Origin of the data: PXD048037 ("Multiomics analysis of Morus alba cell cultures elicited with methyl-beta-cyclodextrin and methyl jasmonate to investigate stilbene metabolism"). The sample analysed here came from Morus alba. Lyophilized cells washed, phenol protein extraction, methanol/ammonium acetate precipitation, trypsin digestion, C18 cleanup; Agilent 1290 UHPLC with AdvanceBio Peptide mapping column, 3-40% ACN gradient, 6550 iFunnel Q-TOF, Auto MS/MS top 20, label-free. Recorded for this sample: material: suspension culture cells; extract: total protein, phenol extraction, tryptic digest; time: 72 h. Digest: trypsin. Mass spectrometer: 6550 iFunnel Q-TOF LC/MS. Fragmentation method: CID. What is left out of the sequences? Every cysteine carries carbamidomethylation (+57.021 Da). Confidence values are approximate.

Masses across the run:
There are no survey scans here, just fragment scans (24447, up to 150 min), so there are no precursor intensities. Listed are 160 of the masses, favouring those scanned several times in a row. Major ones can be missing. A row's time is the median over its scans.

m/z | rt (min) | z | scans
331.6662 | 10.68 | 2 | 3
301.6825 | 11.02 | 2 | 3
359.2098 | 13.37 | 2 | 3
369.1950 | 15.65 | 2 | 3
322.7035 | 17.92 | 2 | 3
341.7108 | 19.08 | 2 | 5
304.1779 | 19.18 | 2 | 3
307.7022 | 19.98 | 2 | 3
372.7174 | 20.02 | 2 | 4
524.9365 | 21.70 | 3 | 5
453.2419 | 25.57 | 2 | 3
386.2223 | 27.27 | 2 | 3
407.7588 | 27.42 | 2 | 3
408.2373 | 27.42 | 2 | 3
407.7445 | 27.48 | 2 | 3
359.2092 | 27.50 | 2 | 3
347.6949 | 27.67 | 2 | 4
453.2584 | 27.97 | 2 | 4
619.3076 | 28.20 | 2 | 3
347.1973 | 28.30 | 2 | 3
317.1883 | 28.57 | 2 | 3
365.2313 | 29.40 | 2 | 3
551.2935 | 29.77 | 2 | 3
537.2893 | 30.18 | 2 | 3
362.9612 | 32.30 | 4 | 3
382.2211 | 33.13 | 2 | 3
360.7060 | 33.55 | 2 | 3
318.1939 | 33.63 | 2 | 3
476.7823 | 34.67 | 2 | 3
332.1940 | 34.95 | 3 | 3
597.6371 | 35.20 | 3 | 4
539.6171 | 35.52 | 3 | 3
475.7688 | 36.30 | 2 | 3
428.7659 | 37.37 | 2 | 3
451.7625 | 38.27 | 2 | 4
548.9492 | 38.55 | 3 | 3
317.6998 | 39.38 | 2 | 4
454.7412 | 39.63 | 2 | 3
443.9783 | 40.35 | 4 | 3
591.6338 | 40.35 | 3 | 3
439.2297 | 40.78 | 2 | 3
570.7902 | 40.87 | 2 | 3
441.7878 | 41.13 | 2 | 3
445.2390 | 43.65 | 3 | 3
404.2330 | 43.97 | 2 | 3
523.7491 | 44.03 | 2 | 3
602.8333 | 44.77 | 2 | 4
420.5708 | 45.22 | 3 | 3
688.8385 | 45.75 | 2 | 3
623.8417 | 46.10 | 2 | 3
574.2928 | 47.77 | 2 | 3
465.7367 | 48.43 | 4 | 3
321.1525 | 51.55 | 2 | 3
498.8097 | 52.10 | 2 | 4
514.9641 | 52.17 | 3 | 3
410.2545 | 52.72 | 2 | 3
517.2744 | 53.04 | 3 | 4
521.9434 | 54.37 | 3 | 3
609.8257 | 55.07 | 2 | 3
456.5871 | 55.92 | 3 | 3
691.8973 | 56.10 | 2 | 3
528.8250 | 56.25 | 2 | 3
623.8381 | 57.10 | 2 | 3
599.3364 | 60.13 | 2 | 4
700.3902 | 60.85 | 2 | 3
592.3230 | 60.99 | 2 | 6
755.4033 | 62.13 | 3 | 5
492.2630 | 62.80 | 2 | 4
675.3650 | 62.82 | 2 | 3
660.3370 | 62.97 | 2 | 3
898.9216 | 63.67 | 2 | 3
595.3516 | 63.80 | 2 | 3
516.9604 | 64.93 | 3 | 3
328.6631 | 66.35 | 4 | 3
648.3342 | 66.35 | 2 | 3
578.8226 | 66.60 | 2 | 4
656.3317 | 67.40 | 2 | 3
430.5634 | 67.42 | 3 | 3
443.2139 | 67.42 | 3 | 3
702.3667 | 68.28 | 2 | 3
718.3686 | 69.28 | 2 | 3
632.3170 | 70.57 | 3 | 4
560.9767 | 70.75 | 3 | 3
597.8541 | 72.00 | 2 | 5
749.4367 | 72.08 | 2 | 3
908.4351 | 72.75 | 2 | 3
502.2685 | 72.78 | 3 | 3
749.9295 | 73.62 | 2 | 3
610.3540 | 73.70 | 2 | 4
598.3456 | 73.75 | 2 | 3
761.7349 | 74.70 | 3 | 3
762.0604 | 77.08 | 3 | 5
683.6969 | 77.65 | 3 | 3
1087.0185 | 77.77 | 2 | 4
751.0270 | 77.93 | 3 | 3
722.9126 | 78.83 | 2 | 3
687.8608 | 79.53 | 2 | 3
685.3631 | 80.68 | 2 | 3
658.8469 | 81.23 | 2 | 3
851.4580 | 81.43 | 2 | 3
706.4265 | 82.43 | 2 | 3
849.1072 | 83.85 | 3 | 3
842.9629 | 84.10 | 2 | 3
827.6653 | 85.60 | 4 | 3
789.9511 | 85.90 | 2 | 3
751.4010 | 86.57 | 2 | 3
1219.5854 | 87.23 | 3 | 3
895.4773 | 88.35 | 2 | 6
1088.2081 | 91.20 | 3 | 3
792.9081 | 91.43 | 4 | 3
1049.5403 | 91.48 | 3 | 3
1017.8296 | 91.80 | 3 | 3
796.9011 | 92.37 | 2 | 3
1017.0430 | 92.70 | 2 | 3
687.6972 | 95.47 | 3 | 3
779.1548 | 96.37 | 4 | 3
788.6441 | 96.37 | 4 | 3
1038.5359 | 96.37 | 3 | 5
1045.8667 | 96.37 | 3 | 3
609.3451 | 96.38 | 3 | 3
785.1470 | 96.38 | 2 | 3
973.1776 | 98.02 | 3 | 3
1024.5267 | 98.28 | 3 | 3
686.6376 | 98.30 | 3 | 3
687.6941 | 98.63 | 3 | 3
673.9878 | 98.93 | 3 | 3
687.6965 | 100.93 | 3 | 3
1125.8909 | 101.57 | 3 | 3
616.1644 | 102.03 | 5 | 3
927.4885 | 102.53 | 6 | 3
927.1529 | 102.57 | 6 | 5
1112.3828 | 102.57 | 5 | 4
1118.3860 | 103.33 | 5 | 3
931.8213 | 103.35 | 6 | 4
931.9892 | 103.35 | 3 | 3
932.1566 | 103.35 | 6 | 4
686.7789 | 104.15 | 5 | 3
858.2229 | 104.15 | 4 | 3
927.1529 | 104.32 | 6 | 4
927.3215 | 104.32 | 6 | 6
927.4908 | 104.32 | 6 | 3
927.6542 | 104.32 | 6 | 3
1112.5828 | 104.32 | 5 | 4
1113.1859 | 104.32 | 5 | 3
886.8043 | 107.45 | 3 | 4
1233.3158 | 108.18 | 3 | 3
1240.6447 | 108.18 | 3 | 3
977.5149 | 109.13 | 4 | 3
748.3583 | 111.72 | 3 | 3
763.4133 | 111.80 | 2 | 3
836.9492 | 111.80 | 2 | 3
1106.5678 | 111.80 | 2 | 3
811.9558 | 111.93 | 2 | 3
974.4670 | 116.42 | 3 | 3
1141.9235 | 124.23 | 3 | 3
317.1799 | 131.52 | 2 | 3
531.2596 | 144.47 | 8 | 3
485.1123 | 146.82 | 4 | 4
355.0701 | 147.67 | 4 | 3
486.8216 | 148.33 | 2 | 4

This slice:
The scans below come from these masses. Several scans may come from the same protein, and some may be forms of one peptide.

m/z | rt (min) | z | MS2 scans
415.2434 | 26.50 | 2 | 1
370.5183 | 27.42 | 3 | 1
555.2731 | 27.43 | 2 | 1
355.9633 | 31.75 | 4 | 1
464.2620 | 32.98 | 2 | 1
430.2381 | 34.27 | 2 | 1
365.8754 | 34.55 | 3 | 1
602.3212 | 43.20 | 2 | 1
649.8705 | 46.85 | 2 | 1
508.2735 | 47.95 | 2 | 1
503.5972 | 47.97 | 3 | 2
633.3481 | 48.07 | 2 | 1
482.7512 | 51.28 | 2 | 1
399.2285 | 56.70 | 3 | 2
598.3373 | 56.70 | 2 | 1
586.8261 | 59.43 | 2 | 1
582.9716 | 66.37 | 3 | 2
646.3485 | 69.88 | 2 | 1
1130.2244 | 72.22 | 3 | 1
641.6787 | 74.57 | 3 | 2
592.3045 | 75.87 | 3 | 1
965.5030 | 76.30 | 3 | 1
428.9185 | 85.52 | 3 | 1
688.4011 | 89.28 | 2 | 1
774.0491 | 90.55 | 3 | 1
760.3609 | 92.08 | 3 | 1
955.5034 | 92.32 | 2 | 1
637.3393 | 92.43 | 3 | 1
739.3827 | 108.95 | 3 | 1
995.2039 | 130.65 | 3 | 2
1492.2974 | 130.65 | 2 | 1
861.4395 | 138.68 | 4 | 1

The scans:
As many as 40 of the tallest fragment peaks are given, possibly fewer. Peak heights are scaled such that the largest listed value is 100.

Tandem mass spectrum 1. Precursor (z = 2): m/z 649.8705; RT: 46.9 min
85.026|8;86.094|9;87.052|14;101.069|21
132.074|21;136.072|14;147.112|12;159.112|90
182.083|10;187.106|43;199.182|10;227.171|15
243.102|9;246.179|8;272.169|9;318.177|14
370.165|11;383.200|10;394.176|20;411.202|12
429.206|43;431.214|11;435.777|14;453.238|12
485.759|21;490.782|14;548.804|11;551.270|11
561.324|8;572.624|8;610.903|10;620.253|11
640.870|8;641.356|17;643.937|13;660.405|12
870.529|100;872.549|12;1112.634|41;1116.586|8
Interpreted peaks:
147.112 → y1
246.179 → y2
561.324 → y5
660.405 → y6
870.529 → y8
1112.634 → y11
187.106 → b2
429.206 → b5
431.214 → y4-NH3
411.202 → b5-H2O
159.112 → a2
640.870 → prec-H2O++
641.356 → prec-NH3++
86.094 → immonium L/I
101.069 → immonium Q
Putative peptide: SVGGQPIVIDSVK
Conf.: almost certain
From: glutamate-1-semialdehyde 2,1-aminomutase (L484_008822, W9R5H4, Morus notabilis)

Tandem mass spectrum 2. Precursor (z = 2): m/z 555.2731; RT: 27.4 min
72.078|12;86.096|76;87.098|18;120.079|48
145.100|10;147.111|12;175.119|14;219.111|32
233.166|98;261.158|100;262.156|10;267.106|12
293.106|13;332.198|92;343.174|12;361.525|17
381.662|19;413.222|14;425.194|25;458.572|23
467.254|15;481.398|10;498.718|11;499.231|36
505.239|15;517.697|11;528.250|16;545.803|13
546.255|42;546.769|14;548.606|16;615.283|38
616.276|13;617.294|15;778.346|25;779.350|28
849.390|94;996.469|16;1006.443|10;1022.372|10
Interpreted peaks:
175.119 → y1
413.222 → y3
528.250 → y4
615.283 → y5
778.346 → y6
849.390 → y7
425.194 → y7++
996.469 → y8
261.158 → b2
332.198 → b3
233.166 → a2
219.111 → internal FA
86.096 → immonium L/I
120.079 → immonium F
87.098 → immonium L/I isotope
Putative peptide: LFAYSDTHR
Conf.: almost certain
From: Catalase (A0A6G8IRL7, Morus alba)

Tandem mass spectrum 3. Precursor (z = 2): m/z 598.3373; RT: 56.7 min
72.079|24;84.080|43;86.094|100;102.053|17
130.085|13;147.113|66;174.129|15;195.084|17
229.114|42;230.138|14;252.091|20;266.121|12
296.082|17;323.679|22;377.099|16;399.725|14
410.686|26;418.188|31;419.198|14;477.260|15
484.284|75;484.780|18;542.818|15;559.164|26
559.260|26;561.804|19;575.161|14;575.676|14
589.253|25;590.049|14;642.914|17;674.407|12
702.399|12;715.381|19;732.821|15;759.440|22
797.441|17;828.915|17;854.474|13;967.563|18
Interpreted peaks:
147.113 → y1
854.474 → y8
967.563 → y9
484.284 → y9++
130.085 → y1-NH3
702.399 → b7-H2O
84.080 → immonium K-NH3
86.094 → immonium L/I
Putative peptide: LDLGHALSLEK
Conf.: highly likely
From: 3-hydroxybutyryl-CoA dehydratase (L484_009258, W9SEF1, Morus notabilis)

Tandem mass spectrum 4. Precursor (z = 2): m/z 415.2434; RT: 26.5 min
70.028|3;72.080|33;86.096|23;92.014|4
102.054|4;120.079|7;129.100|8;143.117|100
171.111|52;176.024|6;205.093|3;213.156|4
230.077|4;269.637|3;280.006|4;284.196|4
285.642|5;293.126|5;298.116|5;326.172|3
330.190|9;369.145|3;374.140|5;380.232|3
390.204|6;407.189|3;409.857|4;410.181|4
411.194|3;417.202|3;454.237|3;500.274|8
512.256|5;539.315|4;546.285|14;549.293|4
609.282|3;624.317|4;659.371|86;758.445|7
Interpreted peaks:
546.285 → y5
659.371 → y6
330.190 → y6++
758.445 → y7
171.111 → b2
284.196 → b3
380.232 → b4-H2O
143.117 → a2
230.077 → internal ND
72.080 → immonium V
86.096 → immonium L/I
Putative peptide: AVINDGLK
Conf.: highly likely
From: a variant or close relative of 3-hydroxybutyryl-CoA dehydratase (L484_009258, W9SEF1, Morus notabilis)

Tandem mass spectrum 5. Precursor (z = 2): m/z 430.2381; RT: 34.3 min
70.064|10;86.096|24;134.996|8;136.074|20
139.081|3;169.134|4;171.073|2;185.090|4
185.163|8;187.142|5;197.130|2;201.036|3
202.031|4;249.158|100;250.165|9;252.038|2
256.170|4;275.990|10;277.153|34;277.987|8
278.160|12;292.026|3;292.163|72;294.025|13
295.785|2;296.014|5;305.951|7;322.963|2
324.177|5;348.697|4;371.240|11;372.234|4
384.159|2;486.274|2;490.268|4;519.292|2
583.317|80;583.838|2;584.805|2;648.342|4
Interpreted peaks:
371.240 → y3
486.274 → y4
583.317 → y5
292.163 → y5++
277.153 → b2
249.158 → a2
169.134 → internal PV-CO
197.130 → internal PV
70.064 → immonium P
86.096 → immonium L/I
136.074 → immonium Y
Putative peptide: YIPDPVR
Conf.: more likely than not
From: Elongation factor Tu (L484_025018, W9QVI5, Morus notabilis), if the peptide is right

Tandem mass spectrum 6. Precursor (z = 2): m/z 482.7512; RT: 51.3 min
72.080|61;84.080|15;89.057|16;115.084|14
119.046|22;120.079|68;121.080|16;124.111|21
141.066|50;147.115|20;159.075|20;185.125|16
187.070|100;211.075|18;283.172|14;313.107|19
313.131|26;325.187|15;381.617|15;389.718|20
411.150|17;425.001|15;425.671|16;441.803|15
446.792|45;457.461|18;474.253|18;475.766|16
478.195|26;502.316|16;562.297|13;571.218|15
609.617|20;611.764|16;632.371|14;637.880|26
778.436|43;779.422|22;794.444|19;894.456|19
Interpreted peaks:
147.115 → y1
502.316 → y4
778.436 → y6
389.718 → y6++
187.070 → b2
159.075 → a2
84.080 → immonium K-NH3
120.079 → immonium F
Putative peptide: ADFELLEK
Conf.: highly likely
From: Xylose isomerase (L484_022872, W9S8Y5, Morus notabilis)

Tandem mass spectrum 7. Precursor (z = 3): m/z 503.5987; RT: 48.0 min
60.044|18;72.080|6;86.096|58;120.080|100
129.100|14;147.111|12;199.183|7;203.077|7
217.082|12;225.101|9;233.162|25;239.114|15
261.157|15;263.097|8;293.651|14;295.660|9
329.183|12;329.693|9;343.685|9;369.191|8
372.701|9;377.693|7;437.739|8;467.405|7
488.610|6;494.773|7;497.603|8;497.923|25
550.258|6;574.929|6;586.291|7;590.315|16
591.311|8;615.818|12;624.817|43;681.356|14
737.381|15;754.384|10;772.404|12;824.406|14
Interpreted peaks:
147.111 → y1
590.315 → y5
295.660 → y5++
737.381 → y6
369.191 → y6++
824.406 → y7
681.356 → y12++
261.157 → b2
586.291 → b5
293.651 → b5++
772.404 → b7
624.817 → b11++
129.100 → y1-H2O
754.384 → b7-H2O
377.693 → b7-H2O++
615.818 → b11-H2O++
233.162 → a2
497.603 → prec-H2O+++
497.923 → prec-NH3+++
217.082 → internal SE
239.114 → internal TH
60.044 → immonium S
72.080 → immonium V
86.096 → immonium L/I
120.080 → immonium F
Putative peptide: FITHSVSFSEINK
Conf.: almost certain
From: Alcohol dehydrogenase (L484_003520, W9S5B0, Morus notabilis)

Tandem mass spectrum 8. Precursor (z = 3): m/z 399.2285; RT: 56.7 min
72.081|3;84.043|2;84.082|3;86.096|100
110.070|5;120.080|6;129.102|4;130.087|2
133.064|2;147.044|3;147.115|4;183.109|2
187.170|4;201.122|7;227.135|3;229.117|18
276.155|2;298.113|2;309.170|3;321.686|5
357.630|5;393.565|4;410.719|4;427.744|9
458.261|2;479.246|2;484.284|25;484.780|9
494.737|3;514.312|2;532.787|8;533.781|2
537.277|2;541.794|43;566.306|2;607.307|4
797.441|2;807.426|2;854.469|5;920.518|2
The same neutral mass as scan 3, at another charge and at about the same time. Shared peaks include scan 3's y1, y8 and y9++.
Interpreted peaks:
147.115 → y1
276.155 → y2
797.441 → y7
854.469 → y8
427.744 → y8++
484.284 → y9++
541.794 → y10++
229.117 → b2
807.426 → b8
920.518 → b9
129.102 → y1-H2O
130.087 → y1-NH3
458.261 → y4-H2O
532.787 → y10-H2O++
201.122 → a2
84.043 → immonium E-H2O
84.082 → immonium K-NH3
86.096 → immonium L/I
110.070 → immonium H
Putative peptide: LDLGHALSLEK
Conf.: almost certain
From: 3-hydroxybutyryl-CoA dehydratase (L484_009258, W9SEF1, Morus notabilis)

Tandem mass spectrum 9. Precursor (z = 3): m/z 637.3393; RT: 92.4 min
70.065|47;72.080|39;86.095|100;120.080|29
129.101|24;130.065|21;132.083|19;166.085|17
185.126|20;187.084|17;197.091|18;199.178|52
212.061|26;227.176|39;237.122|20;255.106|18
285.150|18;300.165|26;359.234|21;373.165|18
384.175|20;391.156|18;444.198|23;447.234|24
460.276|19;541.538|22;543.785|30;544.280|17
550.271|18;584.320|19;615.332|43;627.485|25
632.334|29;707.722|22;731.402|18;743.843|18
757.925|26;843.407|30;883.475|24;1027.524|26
Interpreted peaks:
447.234 → y3
615.332 → y5
843.407 → y7
1027.524 → y9
227.176 → b2
883.475 → b7
129.101 → y1-H2O
199.178 → a2
70.065 → immonium P
72.080 → immonium V
86.095 → immonium L/I
Putative peptide: ILVNAWWLANNPANWK
Conf.: highly likely
From: Trans-cinnamate 4-monooxygenase (C4H, A0A068C5K8, Morus alba)

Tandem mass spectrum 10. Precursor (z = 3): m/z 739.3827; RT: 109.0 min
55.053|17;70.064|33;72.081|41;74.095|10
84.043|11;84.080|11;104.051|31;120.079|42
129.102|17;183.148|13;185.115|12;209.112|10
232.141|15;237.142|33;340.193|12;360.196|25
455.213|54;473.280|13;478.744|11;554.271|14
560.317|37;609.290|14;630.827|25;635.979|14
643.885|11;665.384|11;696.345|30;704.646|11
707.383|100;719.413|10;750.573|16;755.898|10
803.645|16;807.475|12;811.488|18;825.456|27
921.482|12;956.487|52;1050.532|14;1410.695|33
Interpreted peaks:
232.141 → y2
360.196 → y3
473.280 → y4
237.142 → y4++
560.317 → y5
707.383 → y6
921.482 → y8
1050.532 → y9
630.827 → y11++
696.345 → y12++
825.456 → b7
956.487 → b8
478.744 → b8++
1410.695 → b12
84.043 → a1
455.213 → internal PIED
70.064 → immonium P
72.081 → immonium V
84.080 → immonium K-NH3
104.051 → immonium M
120.079 → immonium F
Putative peptide: (-17.03)-QLDKPFLMPIEDVFSIQGR
Conf.: almost certain
From: Elongation factor Tu (L484_025018, W9QVI5, Morus notabilis)

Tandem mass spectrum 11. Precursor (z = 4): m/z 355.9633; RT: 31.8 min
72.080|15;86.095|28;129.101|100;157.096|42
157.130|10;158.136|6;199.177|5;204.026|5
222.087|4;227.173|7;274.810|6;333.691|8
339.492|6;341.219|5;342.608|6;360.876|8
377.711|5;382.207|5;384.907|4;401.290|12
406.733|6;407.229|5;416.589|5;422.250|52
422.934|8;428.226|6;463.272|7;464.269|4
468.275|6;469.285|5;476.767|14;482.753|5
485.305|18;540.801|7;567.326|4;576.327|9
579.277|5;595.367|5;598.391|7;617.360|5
Interpreted peaks:
401.290 → y3
617.360 → y5
377.711 → y6++
476.767 → y8++
540.801 → y9++
360.876 → y9+++
576.327 → y10++
422.250 → y11+++
157.096 → b2
341.219 → b4
567.326 → b11++
485.305 → y4-NH3
129.101 → a2
227.173 → internal II
72.080 → immonium V
86.095 → immonium L/I
Putative peptide: GVLAKPTHDTIIR
Conf.: almost certain
From: Ornithine aminotransferase (L484_005328, W9QV49, Morus notabilis)

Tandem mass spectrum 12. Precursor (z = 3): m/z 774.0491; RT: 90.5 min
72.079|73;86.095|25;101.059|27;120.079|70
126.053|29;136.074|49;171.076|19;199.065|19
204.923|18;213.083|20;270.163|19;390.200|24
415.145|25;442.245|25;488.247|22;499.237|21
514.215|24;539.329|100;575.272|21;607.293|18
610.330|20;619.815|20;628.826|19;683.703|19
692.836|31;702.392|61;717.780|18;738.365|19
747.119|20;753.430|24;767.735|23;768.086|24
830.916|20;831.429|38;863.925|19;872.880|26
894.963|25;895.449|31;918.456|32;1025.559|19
Interpreted peaks:
894.963 → y16++
415.145 → b4-H2O
514.215 → b5-H2O
72.079 → immonium V
86.095 → immonium L/I
120.079 → immonium F
Putative peptide: ESTDVEDLFIAHISGMDTLAR
Conf.: about even
From: Xylose isomerase (L484_022872, W9S8Y5, Morus notabilis), if the peptide is right

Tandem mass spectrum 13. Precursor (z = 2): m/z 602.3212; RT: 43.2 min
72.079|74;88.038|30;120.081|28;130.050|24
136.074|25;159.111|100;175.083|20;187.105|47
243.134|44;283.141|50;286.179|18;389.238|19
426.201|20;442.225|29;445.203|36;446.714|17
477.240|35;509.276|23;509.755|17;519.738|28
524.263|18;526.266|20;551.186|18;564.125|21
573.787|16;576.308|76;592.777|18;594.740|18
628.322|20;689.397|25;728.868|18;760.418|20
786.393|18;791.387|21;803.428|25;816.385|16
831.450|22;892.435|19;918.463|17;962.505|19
Interpreted peaks:
477.240 → y4
576.308 → y5
689.397 → y6
803.428 → y7
918.463 → y8
509.276 → y9++
187.105 → b2
286.179 → b3
628.322 → b6
159.111 → a2
442.225 → internal VDNL
72.079 → immonium V
88.038 → immonium D
Putative peptide: SVVDNLVSNTR
Conf.: almost certain
From: Membrane-associated 30 kDa protein (L484_005578, W9REV4, Morus notabilis)
Probable second peptide in the scan: LEMAGSQVEIK [z=2] - b2 243.134, y3 389.238, y7 760.418, b8 816.385, y8 831.450

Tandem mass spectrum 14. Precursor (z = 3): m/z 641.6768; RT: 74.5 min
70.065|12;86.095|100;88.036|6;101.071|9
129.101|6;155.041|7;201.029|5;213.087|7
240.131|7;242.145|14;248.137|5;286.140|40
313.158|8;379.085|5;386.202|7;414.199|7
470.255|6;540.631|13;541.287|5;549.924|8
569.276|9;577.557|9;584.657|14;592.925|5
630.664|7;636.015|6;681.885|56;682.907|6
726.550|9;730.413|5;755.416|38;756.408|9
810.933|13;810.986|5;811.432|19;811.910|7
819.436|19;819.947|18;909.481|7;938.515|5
Interpreted peaks:
730.413 → y6
938.515 → y8
681.885 → y12++
755.416 → y13++
819.436 → y14++
286.140 → b3
414.199 → b4
129.101 → y1-H2O
810.933 → y14-NH3++
386.202 → a4
213.087 → internal PD
70.065 → immonium P
86.095 → immonium L/I
101.071 → immonium Q
811.432 → y14-NH3++ isotope
Putative peptide: DGIQFPDVIHAFKPNPK
Conf.: highly likely
From: Catalase (A0A6G8IRL7, Morus alba)

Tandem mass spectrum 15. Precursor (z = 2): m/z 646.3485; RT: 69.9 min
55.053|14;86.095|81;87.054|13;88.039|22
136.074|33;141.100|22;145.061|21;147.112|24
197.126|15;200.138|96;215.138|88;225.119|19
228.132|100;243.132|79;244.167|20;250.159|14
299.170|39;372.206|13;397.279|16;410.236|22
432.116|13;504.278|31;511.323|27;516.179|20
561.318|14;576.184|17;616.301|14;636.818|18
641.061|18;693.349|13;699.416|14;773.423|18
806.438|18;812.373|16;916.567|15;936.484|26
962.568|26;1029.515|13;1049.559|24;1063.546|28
Interpreted peaks:
147.112 → y1
244.167 → y2
511.323 → y5
773.423 → y7
936.484 → y8
1049.559 → y9
243.132 → b2
616.301 → b5-H2O
215.138 → a2
86.095 → immonium L/I
88.039 → immonium D
136.074 → immonium Y
Putative peptide: EIIYDFGPLPK
Conf.: almost certain
From: Delta-1-pyrroline-5-carboxylate dehydrogenase 12A1 (L484_007630, W9QIA3, Morus notabilis)

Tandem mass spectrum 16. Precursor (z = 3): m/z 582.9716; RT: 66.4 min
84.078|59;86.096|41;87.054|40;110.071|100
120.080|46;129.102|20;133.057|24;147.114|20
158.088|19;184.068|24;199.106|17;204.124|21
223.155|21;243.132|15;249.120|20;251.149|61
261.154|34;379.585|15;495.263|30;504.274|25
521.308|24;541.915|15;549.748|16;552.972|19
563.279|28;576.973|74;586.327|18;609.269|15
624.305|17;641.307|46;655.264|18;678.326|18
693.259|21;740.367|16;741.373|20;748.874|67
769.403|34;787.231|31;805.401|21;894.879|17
Interpreted peaks:
147.114 → y1
261.154 → y2
521.308 → y4
504.274 → y8++
748.874 → y13++
251.149 → b2
641.307 → b6
740.367 → b7
563.279 → b10++
129.102 → y1-H2O
495.263 → y8-H2O++
678.326 → b12-H2O++
223.155 → a2
576.973 → prec-H2O+++
243.132 → internal IE
86.096 → immonium L/I
110.071 → immonium H
120.080 → immonium F
Putative peptide: HIEGFGVHTFTFLNK
Conf.: almost certain
From: Catalase (A0A6G8IRL7, Morus alba)

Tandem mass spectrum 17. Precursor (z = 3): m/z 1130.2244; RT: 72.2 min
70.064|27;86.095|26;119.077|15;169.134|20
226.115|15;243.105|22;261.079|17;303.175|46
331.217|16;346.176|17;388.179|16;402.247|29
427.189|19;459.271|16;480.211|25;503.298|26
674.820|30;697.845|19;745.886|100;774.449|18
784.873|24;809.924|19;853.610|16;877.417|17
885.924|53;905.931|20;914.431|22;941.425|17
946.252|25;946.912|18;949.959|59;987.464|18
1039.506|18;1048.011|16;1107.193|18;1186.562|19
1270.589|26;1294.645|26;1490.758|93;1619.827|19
Interpreted peaks:
303.175 → y3
402.247 → y4
503.298 → y5
774.449 → y8
1294.645 → y12
1490.758 → y14
745.886 → y14++
809.924 → y16++
1270.589 → b11
885.924 → b16++
914.431 → b17++
949.959 → b18++
1048.011 → b20++
1186.562 → b22++
784.873 → b14-NH3++
877.417 → b16-NH3++
905.931 → b17-NH3++
941.425 → b18-NH3++
1039.506 → b20-NH3++
70.064 → immonium P
86.095 → immonium L/I
Putative peptide: YRPSSSFNSPFLTTNAGAPVYNNESALTVGAR
Conf.: highly likely
From: Catalase (A0A6G8IRL7, Morus alba)

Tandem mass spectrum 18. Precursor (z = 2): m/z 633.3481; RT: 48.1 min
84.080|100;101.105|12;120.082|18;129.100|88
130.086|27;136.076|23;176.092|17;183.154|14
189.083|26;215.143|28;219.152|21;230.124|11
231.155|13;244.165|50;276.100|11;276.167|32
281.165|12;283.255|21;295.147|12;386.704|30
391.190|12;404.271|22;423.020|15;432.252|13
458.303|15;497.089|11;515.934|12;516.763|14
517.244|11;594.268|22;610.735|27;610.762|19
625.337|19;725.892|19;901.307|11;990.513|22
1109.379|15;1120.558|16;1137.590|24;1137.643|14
Interpreted peaks:
244.165 → y2
990.513 → y9
1137.590 → y10
276.167 → b2
130.086 → y1-NH3
1120.558 → y10-NH3
84.080 → immonium K-NH3
120.082 → immonium F
Putative peptide: KFGVTEFVNPK
Conf.: about even
From: a variant or close relative of Alcohol dehydrogenase (L484_003520, W9S5B0, Morus notabilis), if the peptide is right

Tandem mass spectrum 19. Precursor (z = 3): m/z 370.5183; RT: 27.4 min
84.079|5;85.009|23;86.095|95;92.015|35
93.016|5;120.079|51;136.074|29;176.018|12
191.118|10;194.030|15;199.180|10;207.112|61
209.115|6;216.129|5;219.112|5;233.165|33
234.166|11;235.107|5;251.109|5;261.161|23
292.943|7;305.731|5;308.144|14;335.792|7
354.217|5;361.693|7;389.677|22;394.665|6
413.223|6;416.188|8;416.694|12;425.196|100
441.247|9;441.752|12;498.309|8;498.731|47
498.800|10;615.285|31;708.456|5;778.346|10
Same neutral mass as scan 2, at another charge and at about the same time. The peaks in common include scan 2's b2, y3, y5, y6 and y7++.
Interpreted peaks:
413.223 → y3
207.112 → y3++
615.285 → y5
308.144 → y5++
778.346 → y6
389.677 → y6++
425.196 → y7++
498.731 → y8++
261.161 → b2
416.188 → y7-H2O++
233.165 → a2
191.118 → internal FA-CO
219.112 → internal FA
235.107 → internal AY
86.095 → immonium L/I
120.079 → immonium F
136.074 → immonium Y
Putative peptide: LFAYSDTHR
Conf.: almost certain
From: Catalase (A0A6G8IRL7, Morus alba)

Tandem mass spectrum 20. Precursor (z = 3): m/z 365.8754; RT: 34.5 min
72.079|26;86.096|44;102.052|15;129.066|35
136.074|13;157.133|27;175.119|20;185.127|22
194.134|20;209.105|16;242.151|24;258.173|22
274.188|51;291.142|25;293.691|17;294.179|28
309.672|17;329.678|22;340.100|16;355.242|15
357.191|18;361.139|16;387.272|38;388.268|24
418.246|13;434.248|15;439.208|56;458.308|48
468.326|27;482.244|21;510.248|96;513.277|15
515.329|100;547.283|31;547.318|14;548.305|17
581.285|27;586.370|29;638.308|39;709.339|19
Interpreted peaks:
175.119 → y1
274.188 → y2
387.272 → y3
458.308 → y4
515.329 → y5
258.173 → y5++
586.370 → y6
293.691 → y6++
209.105 → b2
439.208 → b4
510.248 → b5
581.285 → b6
291.142 → b6++
638.308 → b7
709.339 → b8
548.305 → prec++
129.066 → internal AG
157.133 → internal AL-CO
185.127 → internal AL
242.151 → internal VAA
72.079 → immonium V
86.096 → immonium L/I
Putative peptide: HAMVAAGALVR
Conf.: almost certain
From: Gamma carbonic anhydrase 1 (L484_026755, W9SCY1, Morus notabilis)

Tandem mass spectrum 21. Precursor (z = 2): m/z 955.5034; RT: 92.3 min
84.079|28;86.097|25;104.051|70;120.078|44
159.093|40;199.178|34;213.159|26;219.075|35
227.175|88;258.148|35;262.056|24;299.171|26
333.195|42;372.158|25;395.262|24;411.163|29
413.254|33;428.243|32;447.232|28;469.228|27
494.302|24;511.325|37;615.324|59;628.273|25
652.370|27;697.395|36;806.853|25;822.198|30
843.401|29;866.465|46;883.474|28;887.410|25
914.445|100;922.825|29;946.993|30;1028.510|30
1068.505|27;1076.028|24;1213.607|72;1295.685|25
Same neutral mass as scan 9, at another charge and at about the same time. The peaks in common include scan 9's b2, b7, y3, y5 and y7.
Interpreted peaks:
333.195 → y2
447.232 → y3
615.324 → y5
843.401 → y7
914.445 → y8
1213.607 → y10
227.175 → b2
511.325 → b5
697.395 → b6
883.474 → b7
1295.685 → b11
494.302 → b5-NH3
866.465 → b7-NH3
199.178 → a2
946.993 → prec-NH3++
213.159 → internal LV
299.171 → internal LAN
84.079 → immonium K-NH3
86.097 → immonium L/I
159.093 → immonium W
Putative peptide: ILVNAWWLANNPANWK
Conf.: almost certain
From: Trans-cinnamate 4-monooxygenase (C4H, A0A068C5K8, Morus alba)

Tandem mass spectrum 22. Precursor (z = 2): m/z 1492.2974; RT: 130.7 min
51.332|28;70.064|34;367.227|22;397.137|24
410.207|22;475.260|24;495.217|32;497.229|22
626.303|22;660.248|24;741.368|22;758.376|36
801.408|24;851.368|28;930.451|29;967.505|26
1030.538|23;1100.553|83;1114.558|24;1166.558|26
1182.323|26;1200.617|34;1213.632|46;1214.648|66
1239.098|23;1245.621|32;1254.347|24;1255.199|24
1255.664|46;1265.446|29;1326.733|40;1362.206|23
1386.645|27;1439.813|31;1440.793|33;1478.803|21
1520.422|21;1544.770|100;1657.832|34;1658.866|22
Interpreted peaks:
1030.538 → y10
1245.621 → y13
1544.770 → y16
1657.832 → y17
1362.206 → y27++
475.260 → b4
801.408 → b7
930.451 → b8
1100.553 → b10
1213.632 → b11
1326.733 → b12
1439.813 → b13
1114.558 → y11-NH3
1478.803 → b14-H2O
70.064 → immonium P
Putative peptide: FLVDPQTEGIILIGEIGGTAEEDAAALIK
Conf.: highly likely
From: Succinyl-CoA ligase [ADP-forming] subunit alpha-1 (L484_007391, W9QCM0, Morus notabilis)

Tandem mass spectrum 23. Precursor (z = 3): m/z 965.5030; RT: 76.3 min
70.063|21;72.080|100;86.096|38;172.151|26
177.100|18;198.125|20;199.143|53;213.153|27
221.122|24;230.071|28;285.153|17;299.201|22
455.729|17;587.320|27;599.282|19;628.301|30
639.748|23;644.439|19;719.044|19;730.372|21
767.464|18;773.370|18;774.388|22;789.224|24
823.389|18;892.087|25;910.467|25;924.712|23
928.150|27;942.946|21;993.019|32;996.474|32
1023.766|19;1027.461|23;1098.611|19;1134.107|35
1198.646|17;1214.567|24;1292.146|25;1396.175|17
Interpreted peaks: none made
Putative peptide: no confident match

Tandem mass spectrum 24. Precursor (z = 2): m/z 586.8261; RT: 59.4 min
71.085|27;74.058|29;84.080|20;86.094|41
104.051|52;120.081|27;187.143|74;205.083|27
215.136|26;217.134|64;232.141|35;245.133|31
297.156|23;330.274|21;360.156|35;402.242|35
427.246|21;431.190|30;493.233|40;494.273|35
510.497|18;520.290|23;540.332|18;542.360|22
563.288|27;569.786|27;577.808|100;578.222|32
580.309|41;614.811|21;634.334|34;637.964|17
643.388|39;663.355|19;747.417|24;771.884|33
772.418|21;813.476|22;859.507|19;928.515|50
Interpreted peaks:
402.242 → y3
643.388 → y5
813.476 → y7
928.515 → y8
245.133 → b2
360.156 → b3
431.190 → b4
217.134 → a2
577.808 → prec-H2O++
86.094 → immonium L/I
104.051 → immonium M
Putative peptide: MLDAVIQNIR
Conf.: almost certain
From: a variant or close relative of NADP-dependent alkenal double bond reductase P2 (L484_020362, W9S476, Morus notabilis)

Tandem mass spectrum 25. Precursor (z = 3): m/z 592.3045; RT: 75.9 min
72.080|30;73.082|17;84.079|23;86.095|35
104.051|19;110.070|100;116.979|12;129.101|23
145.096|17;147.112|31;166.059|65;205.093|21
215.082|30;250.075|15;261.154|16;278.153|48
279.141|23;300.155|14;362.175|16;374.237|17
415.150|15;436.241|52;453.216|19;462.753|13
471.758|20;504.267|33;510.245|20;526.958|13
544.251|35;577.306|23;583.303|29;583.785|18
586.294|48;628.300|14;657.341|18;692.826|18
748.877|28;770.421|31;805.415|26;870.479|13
Compared with scan 16, this peptide measures about 28.00 Da heavier. Shared peaks include that scan's y1, y2, y8++ and y13++. Moved by the same mass: that scan's b2 to 279.141.
Interpreted peaks:
147.112 → y1
261.154 → y2
374.237 → y3
504.267 → y8++
748.877 → y13++
805.415 → y14++
166.059 → b1
279.141 → b2
453.216 → b8++
129.101 → y1-H2O
586.294 → prec-H2O+++
300.155 → internal IEG
72.080 → immonium V
86.095 → immonium L/I
110.070 → immonium H
Putative peptide: (+27.99)-HIEGFGVHTFTFLNK
Conf.: more likely than not
From: Catalase (A0A6G8IRL7, Morus alba), if the peptide is right

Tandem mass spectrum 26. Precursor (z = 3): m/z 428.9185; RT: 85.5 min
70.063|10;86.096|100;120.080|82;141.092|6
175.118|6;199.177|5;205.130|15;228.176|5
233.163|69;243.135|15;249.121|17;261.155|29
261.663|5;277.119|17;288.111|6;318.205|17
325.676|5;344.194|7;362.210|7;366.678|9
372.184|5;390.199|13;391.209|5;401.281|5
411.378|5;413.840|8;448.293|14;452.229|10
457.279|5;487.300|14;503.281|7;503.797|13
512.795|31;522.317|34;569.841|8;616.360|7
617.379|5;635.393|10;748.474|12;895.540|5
Interpreted peaks:
175.118 → y1
522.317 → y4
261.663 → y4++
635.393 → y5
318.205 → y5++
748.474 → y6
895.540 → y7
512.795 → y8++
261.155 → b2
390.199 → b3
503.797 → y8-H2O++
372.184 → b3-H2O
233.163 → a2
362.210 → a3
503.281 → internal LEFI
70.063 → immonium P
86.096 → immonium L/I
120.080 → immonium F
Putative peptide: FLEFILPHIR
Conf.: almost certain
From: NADP-dependent alkenal double bond reductase P2 (L484_020362, W9S476, Morus notabilis)

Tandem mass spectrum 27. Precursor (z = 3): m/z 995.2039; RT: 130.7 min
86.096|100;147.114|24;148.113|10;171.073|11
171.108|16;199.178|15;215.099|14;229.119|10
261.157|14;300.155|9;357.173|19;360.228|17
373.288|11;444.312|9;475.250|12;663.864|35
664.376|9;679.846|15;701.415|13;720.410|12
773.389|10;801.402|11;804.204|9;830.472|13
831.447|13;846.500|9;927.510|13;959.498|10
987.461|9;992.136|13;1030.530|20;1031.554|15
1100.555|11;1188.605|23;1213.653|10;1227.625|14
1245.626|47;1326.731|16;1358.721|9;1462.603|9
Same neutral mass as scan 22, in a different charge state and at about the same time. The peaks in common include scan 22's b4, b7, b10, b11, b12, y10 and y13.
Interpreted peaks:
147.114 → y1
373.288 → y3
444.312 → y4
701.415 → y7
830.472 → y8
959.498 → y9
1030.530 → y10
1188.605 → y12
1245.626 → y13
1358.721 → y14
679.846 → y14++
261.157 → b2
360.228 → b3
475.250 → b4
801.402 → b7
987.461 → b9
1100.555 → b10
1213.653 → b11
1326.731 → b12
1227.625 → y13-H2O
300.155 → internal EGI
357.173 → internal GEIG
86.096 → immonium L/I
Putative peptide: FLVDPQTEGIILIGEIGGTAEEDAAALIK
Conf.: almost certain
From: Succinyl-CoA ligase [ADP-forming] subunit alpha-1 (L484_007391, W9QCM0, Morus notabilis)

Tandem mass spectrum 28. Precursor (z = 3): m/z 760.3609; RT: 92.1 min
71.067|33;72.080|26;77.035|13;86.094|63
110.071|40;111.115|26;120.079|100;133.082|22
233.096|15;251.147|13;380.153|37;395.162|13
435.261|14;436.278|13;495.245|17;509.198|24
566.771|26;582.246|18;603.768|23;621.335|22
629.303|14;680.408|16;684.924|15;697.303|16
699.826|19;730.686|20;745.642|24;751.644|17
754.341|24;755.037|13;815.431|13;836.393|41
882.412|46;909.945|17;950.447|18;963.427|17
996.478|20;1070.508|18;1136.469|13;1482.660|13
Interpreted peaks:
435.261 → y3
621.335 → y5
882.412 → y7
566.771 → y9++
836.393 → y14++
950.447 → y16++
233.096 → b2
380.153 → b3
509.198 → b4
754.341 → prec-H2O+++
251.147 → internal HL
72.080 → immonium V
86.094 → immonium L/I
110.071 → immonium H
120.079 → immonium F
Putative peptide: (+27.99)-GFFEVTHDVSHLTCADFLR
Conf.: about even
From: Catalase (A0A6G8IRL7, Morus alba), if the peptide is right

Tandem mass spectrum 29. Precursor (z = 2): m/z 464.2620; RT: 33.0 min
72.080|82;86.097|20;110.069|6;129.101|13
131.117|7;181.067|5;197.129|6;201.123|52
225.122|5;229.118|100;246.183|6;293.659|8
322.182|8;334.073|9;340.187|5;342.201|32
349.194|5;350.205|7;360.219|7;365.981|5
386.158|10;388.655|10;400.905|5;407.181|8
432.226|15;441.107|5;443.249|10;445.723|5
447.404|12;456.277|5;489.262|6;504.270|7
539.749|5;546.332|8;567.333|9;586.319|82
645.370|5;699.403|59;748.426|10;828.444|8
Interpreted peaks:
246.183 → y2
489.262 → y4
586.319 → y5
699.403 → y6
350.205 → y6++
828.444 → y7
229.118 → b2
342.201 → b3
129.101 → y1-H2O
201.123 → a2
340.187 → internal ELP
72.080 → immonium V
86.097 → immonium L/I
Putative peptide: VELPENVK
Conf.: almost certain
From: Elongation factor Tu (L484_025018, W9QVI5, Morus notabilis)

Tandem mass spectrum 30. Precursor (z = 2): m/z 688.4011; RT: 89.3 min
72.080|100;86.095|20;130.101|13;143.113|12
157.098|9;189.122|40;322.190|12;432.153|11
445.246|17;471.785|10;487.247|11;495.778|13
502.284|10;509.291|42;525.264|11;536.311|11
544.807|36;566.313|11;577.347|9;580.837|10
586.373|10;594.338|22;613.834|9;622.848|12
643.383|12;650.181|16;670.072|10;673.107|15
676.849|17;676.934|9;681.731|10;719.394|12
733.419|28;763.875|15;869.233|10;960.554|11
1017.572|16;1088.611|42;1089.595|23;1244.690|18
Interpreted peaks:
189.122 → y2
733.419 → y8
643.383 → b7
322.190 → b7++
960.554 → b10
1017.572 → b11
509.291 → b11++
1088.611 → b12
544.807 → b12++
594.338 → b13++
1244.690 → b14
622.848 → b14++
157.098 → internal VG
72.080 → immonium V
86.095 → immonium L/I
Putative peptide: KGSSVAIFGLGAVGL
Conf.: more likely than not
From: Alcohol dehydrogenase (L484_003520, W9S5B0, Morus notabilis), if the peptide is right

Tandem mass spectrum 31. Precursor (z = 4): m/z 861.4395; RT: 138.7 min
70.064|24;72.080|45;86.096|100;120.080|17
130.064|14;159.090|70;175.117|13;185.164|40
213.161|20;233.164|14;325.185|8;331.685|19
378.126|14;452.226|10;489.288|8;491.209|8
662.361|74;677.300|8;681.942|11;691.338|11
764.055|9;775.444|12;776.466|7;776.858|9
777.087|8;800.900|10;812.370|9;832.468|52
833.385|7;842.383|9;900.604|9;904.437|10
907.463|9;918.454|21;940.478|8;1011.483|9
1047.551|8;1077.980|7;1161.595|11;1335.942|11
Interpreted peaks:
175.117 → y1
452.226 → y3
662.361 → y5
331.685 → y5++
775.444 → y6
832.468 → y7
1161.595 → y10
213.161 → b2
918.454 → b16++
1011.483 → b17++
185.164 → a2
325.185 → internal PIN
378.126 → internal FDD
70.064 → immonium P
72.080 → immonium V
86.096 → immonium L/I
120.080 → immonium F
159.090 → immonium W
Putative peptide: VLDFLSFHPESMLTFAWLFDDVGIPINYR
Conf.: highly likely
From: Catalase (A0A6G8IRL7, Morus alba)

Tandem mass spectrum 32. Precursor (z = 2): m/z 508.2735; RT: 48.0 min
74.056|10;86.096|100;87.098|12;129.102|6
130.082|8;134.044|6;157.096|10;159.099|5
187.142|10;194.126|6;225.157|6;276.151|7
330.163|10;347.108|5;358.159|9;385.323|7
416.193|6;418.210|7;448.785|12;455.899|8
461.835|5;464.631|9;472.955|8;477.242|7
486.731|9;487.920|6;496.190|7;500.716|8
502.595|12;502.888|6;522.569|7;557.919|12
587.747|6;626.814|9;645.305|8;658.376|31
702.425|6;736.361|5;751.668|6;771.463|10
Interpreted peaks: none made
Putative peptide: not identified

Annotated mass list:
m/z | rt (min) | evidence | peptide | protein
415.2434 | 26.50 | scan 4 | AVINDGLK | a variant or close relative of 3-hydroxybutyryl-CoA dehydratase (W9SEF1)
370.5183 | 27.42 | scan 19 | LFAYSDTHR | Catalase (A0A6G8IRL7)
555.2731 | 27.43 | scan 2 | LFAYSDTHR | Catalase (A0A6G8IRL7)
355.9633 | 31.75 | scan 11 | GVLAKPTHDTIIR | Ornithine aminotransferase (W9QV49)
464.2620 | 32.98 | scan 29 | VELPENVK | Elongation factor Tu (W9QVI5)
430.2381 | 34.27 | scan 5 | YIPDPVR (uncertain) | Elongation factor Tu (W9QVI5), if the peptide is right
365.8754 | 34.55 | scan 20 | HAMVAAGALVR | Gamma carbonic anhydrase 1 (W9SCY1)
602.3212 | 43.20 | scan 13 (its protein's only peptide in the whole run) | SVVDNLVSNTR | Membrane-associated 30 kDa protein (W9REV4) (rests on one peptide)
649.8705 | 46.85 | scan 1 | SVGGQPIVIDSVK | glutamate-1-semialdehyde 2,1-aminomutase (W9R5H4)
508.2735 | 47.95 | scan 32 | unlabelled | -
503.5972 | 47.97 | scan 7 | FITHSVSFSEINK | Alcohol dehydrogenase (W9S5B0)
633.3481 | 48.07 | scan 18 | KFGVTEFVNPK (uncertain) | a variant or close relative of Alcohol dehydrogenase (W9S5B0), if the peptide is right
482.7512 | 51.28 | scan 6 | ADFELLEK | Xylose isomerase (W9S8Y5)
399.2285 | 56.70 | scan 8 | LDLGHALSLEK | 3-hydroxybutyryl-CoA dehydratase (W9SEF1)
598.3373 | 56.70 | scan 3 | LDLGHALSLEK | 3-hydroxybutyryl-CoA dehydratase (W9SEF1)
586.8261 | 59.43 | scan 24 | MLDAVIQNIR | a variant or close relative of NADP-dependent alkenal double bond reductase P2 (W9S476)
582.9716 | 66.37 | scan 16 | HIEGFGVHTFTFLNK | Catalase (A0A6G8IRL7)
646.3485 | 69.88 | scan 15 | EIIYDFGPLPK | Delta-1-pyrroline-5-carboxylate dehydrogenase 12A1 (W9QIA3)
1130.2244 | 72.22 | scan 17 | YRPSSSFNSPFLTTNAGAPVYNNESALTVGAR | Catalase (A0A6G8IRL7)
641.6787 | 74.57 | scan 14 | DGIQFPDVIHAFKPNPK | Catalase (A0A6G8IRL7)
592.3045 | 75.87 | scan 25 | (+27.99)-HIEGFGVHTFTFLNK (uncertain) | Catalase (A0A6G8IRL7), if the peptide is right
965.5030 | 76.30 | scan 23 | unlabelled | -
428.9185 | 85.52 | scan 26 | FLEFILPHIR | NADP-dependent alkenal double bond reductase P2 (W9S476)
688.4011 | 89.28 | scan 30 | KGSSVAIFGLGAVGL (uncertain) | Alcohol dehydrogenase (W9S5B0), if the peptide is right
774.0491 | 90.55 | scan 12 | ESTDVEDLFIAHISGMDTLAR (uncertain) | Xylose isomerase (W9S8Y5), if the peptide is right
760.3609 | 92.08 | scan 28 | (+27.99)-GFFEVTHDVSHLTCADFLR (only a guess) | Catalase (A0A6G8IRL7), if the peptide is right
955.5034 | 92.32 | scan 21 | ILVNAWWLANNPANWK | C4H
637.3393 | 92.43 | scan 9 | ILVNAWWLANNPANWK | C4H
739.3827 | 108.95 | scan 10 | (-17.03)-QLDKPFLMPIEDVFSIQGR | Elongation factor Tu (W9QVI5)
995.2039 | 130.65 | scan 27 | FLVDPQTEGIILIGEIGGTAEEDAAALIK | Succinyl-CoA ligase [ADP-forming] subunit alpha-1 (W9QCM0)
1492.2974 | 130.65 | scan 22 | FLVDPQTEGIILIGEIGGTAEEDAAALIK | Succinyl-CoA ligase [ADP-forming] subunit alpha-1 (W9QCM0)
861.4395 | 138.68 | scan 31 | VLDFLSFHPESMLTFAWLFDDVGIPINYR | Catalase (A0A6G8IRL7)

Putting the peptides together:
- Scans 2, 14, 16, 17, 19 and 31: 5 peptides of Catalase (A0A6G8IRL7, Morus alba). These scans cover residues 6-37, 147-163, 172-215 and 345-353 of its 492 residues. Scans 25 and 28 may belong here too.
- Scans 3, 4 and 8: 2 peptides of 3-hydroxybutyryl-CoA dehydratase (L484_009258, W9SEF1, Morus notabilis) or of its close relatives.
- Scans 10 and 29: 2 peptides of Elongation factor Tu (L484_025018, W9QVI5, Morus notabilis). These scans cover residues 284-302 and 421-428 of its 473 residues. Scan 5 may belong here too.
- Scans 24 and 26: 2 peptides of NADP-dependent alkenal double bond reductase P2 (L484_020362, W9S476, Morus notabilis) or of its close relatives.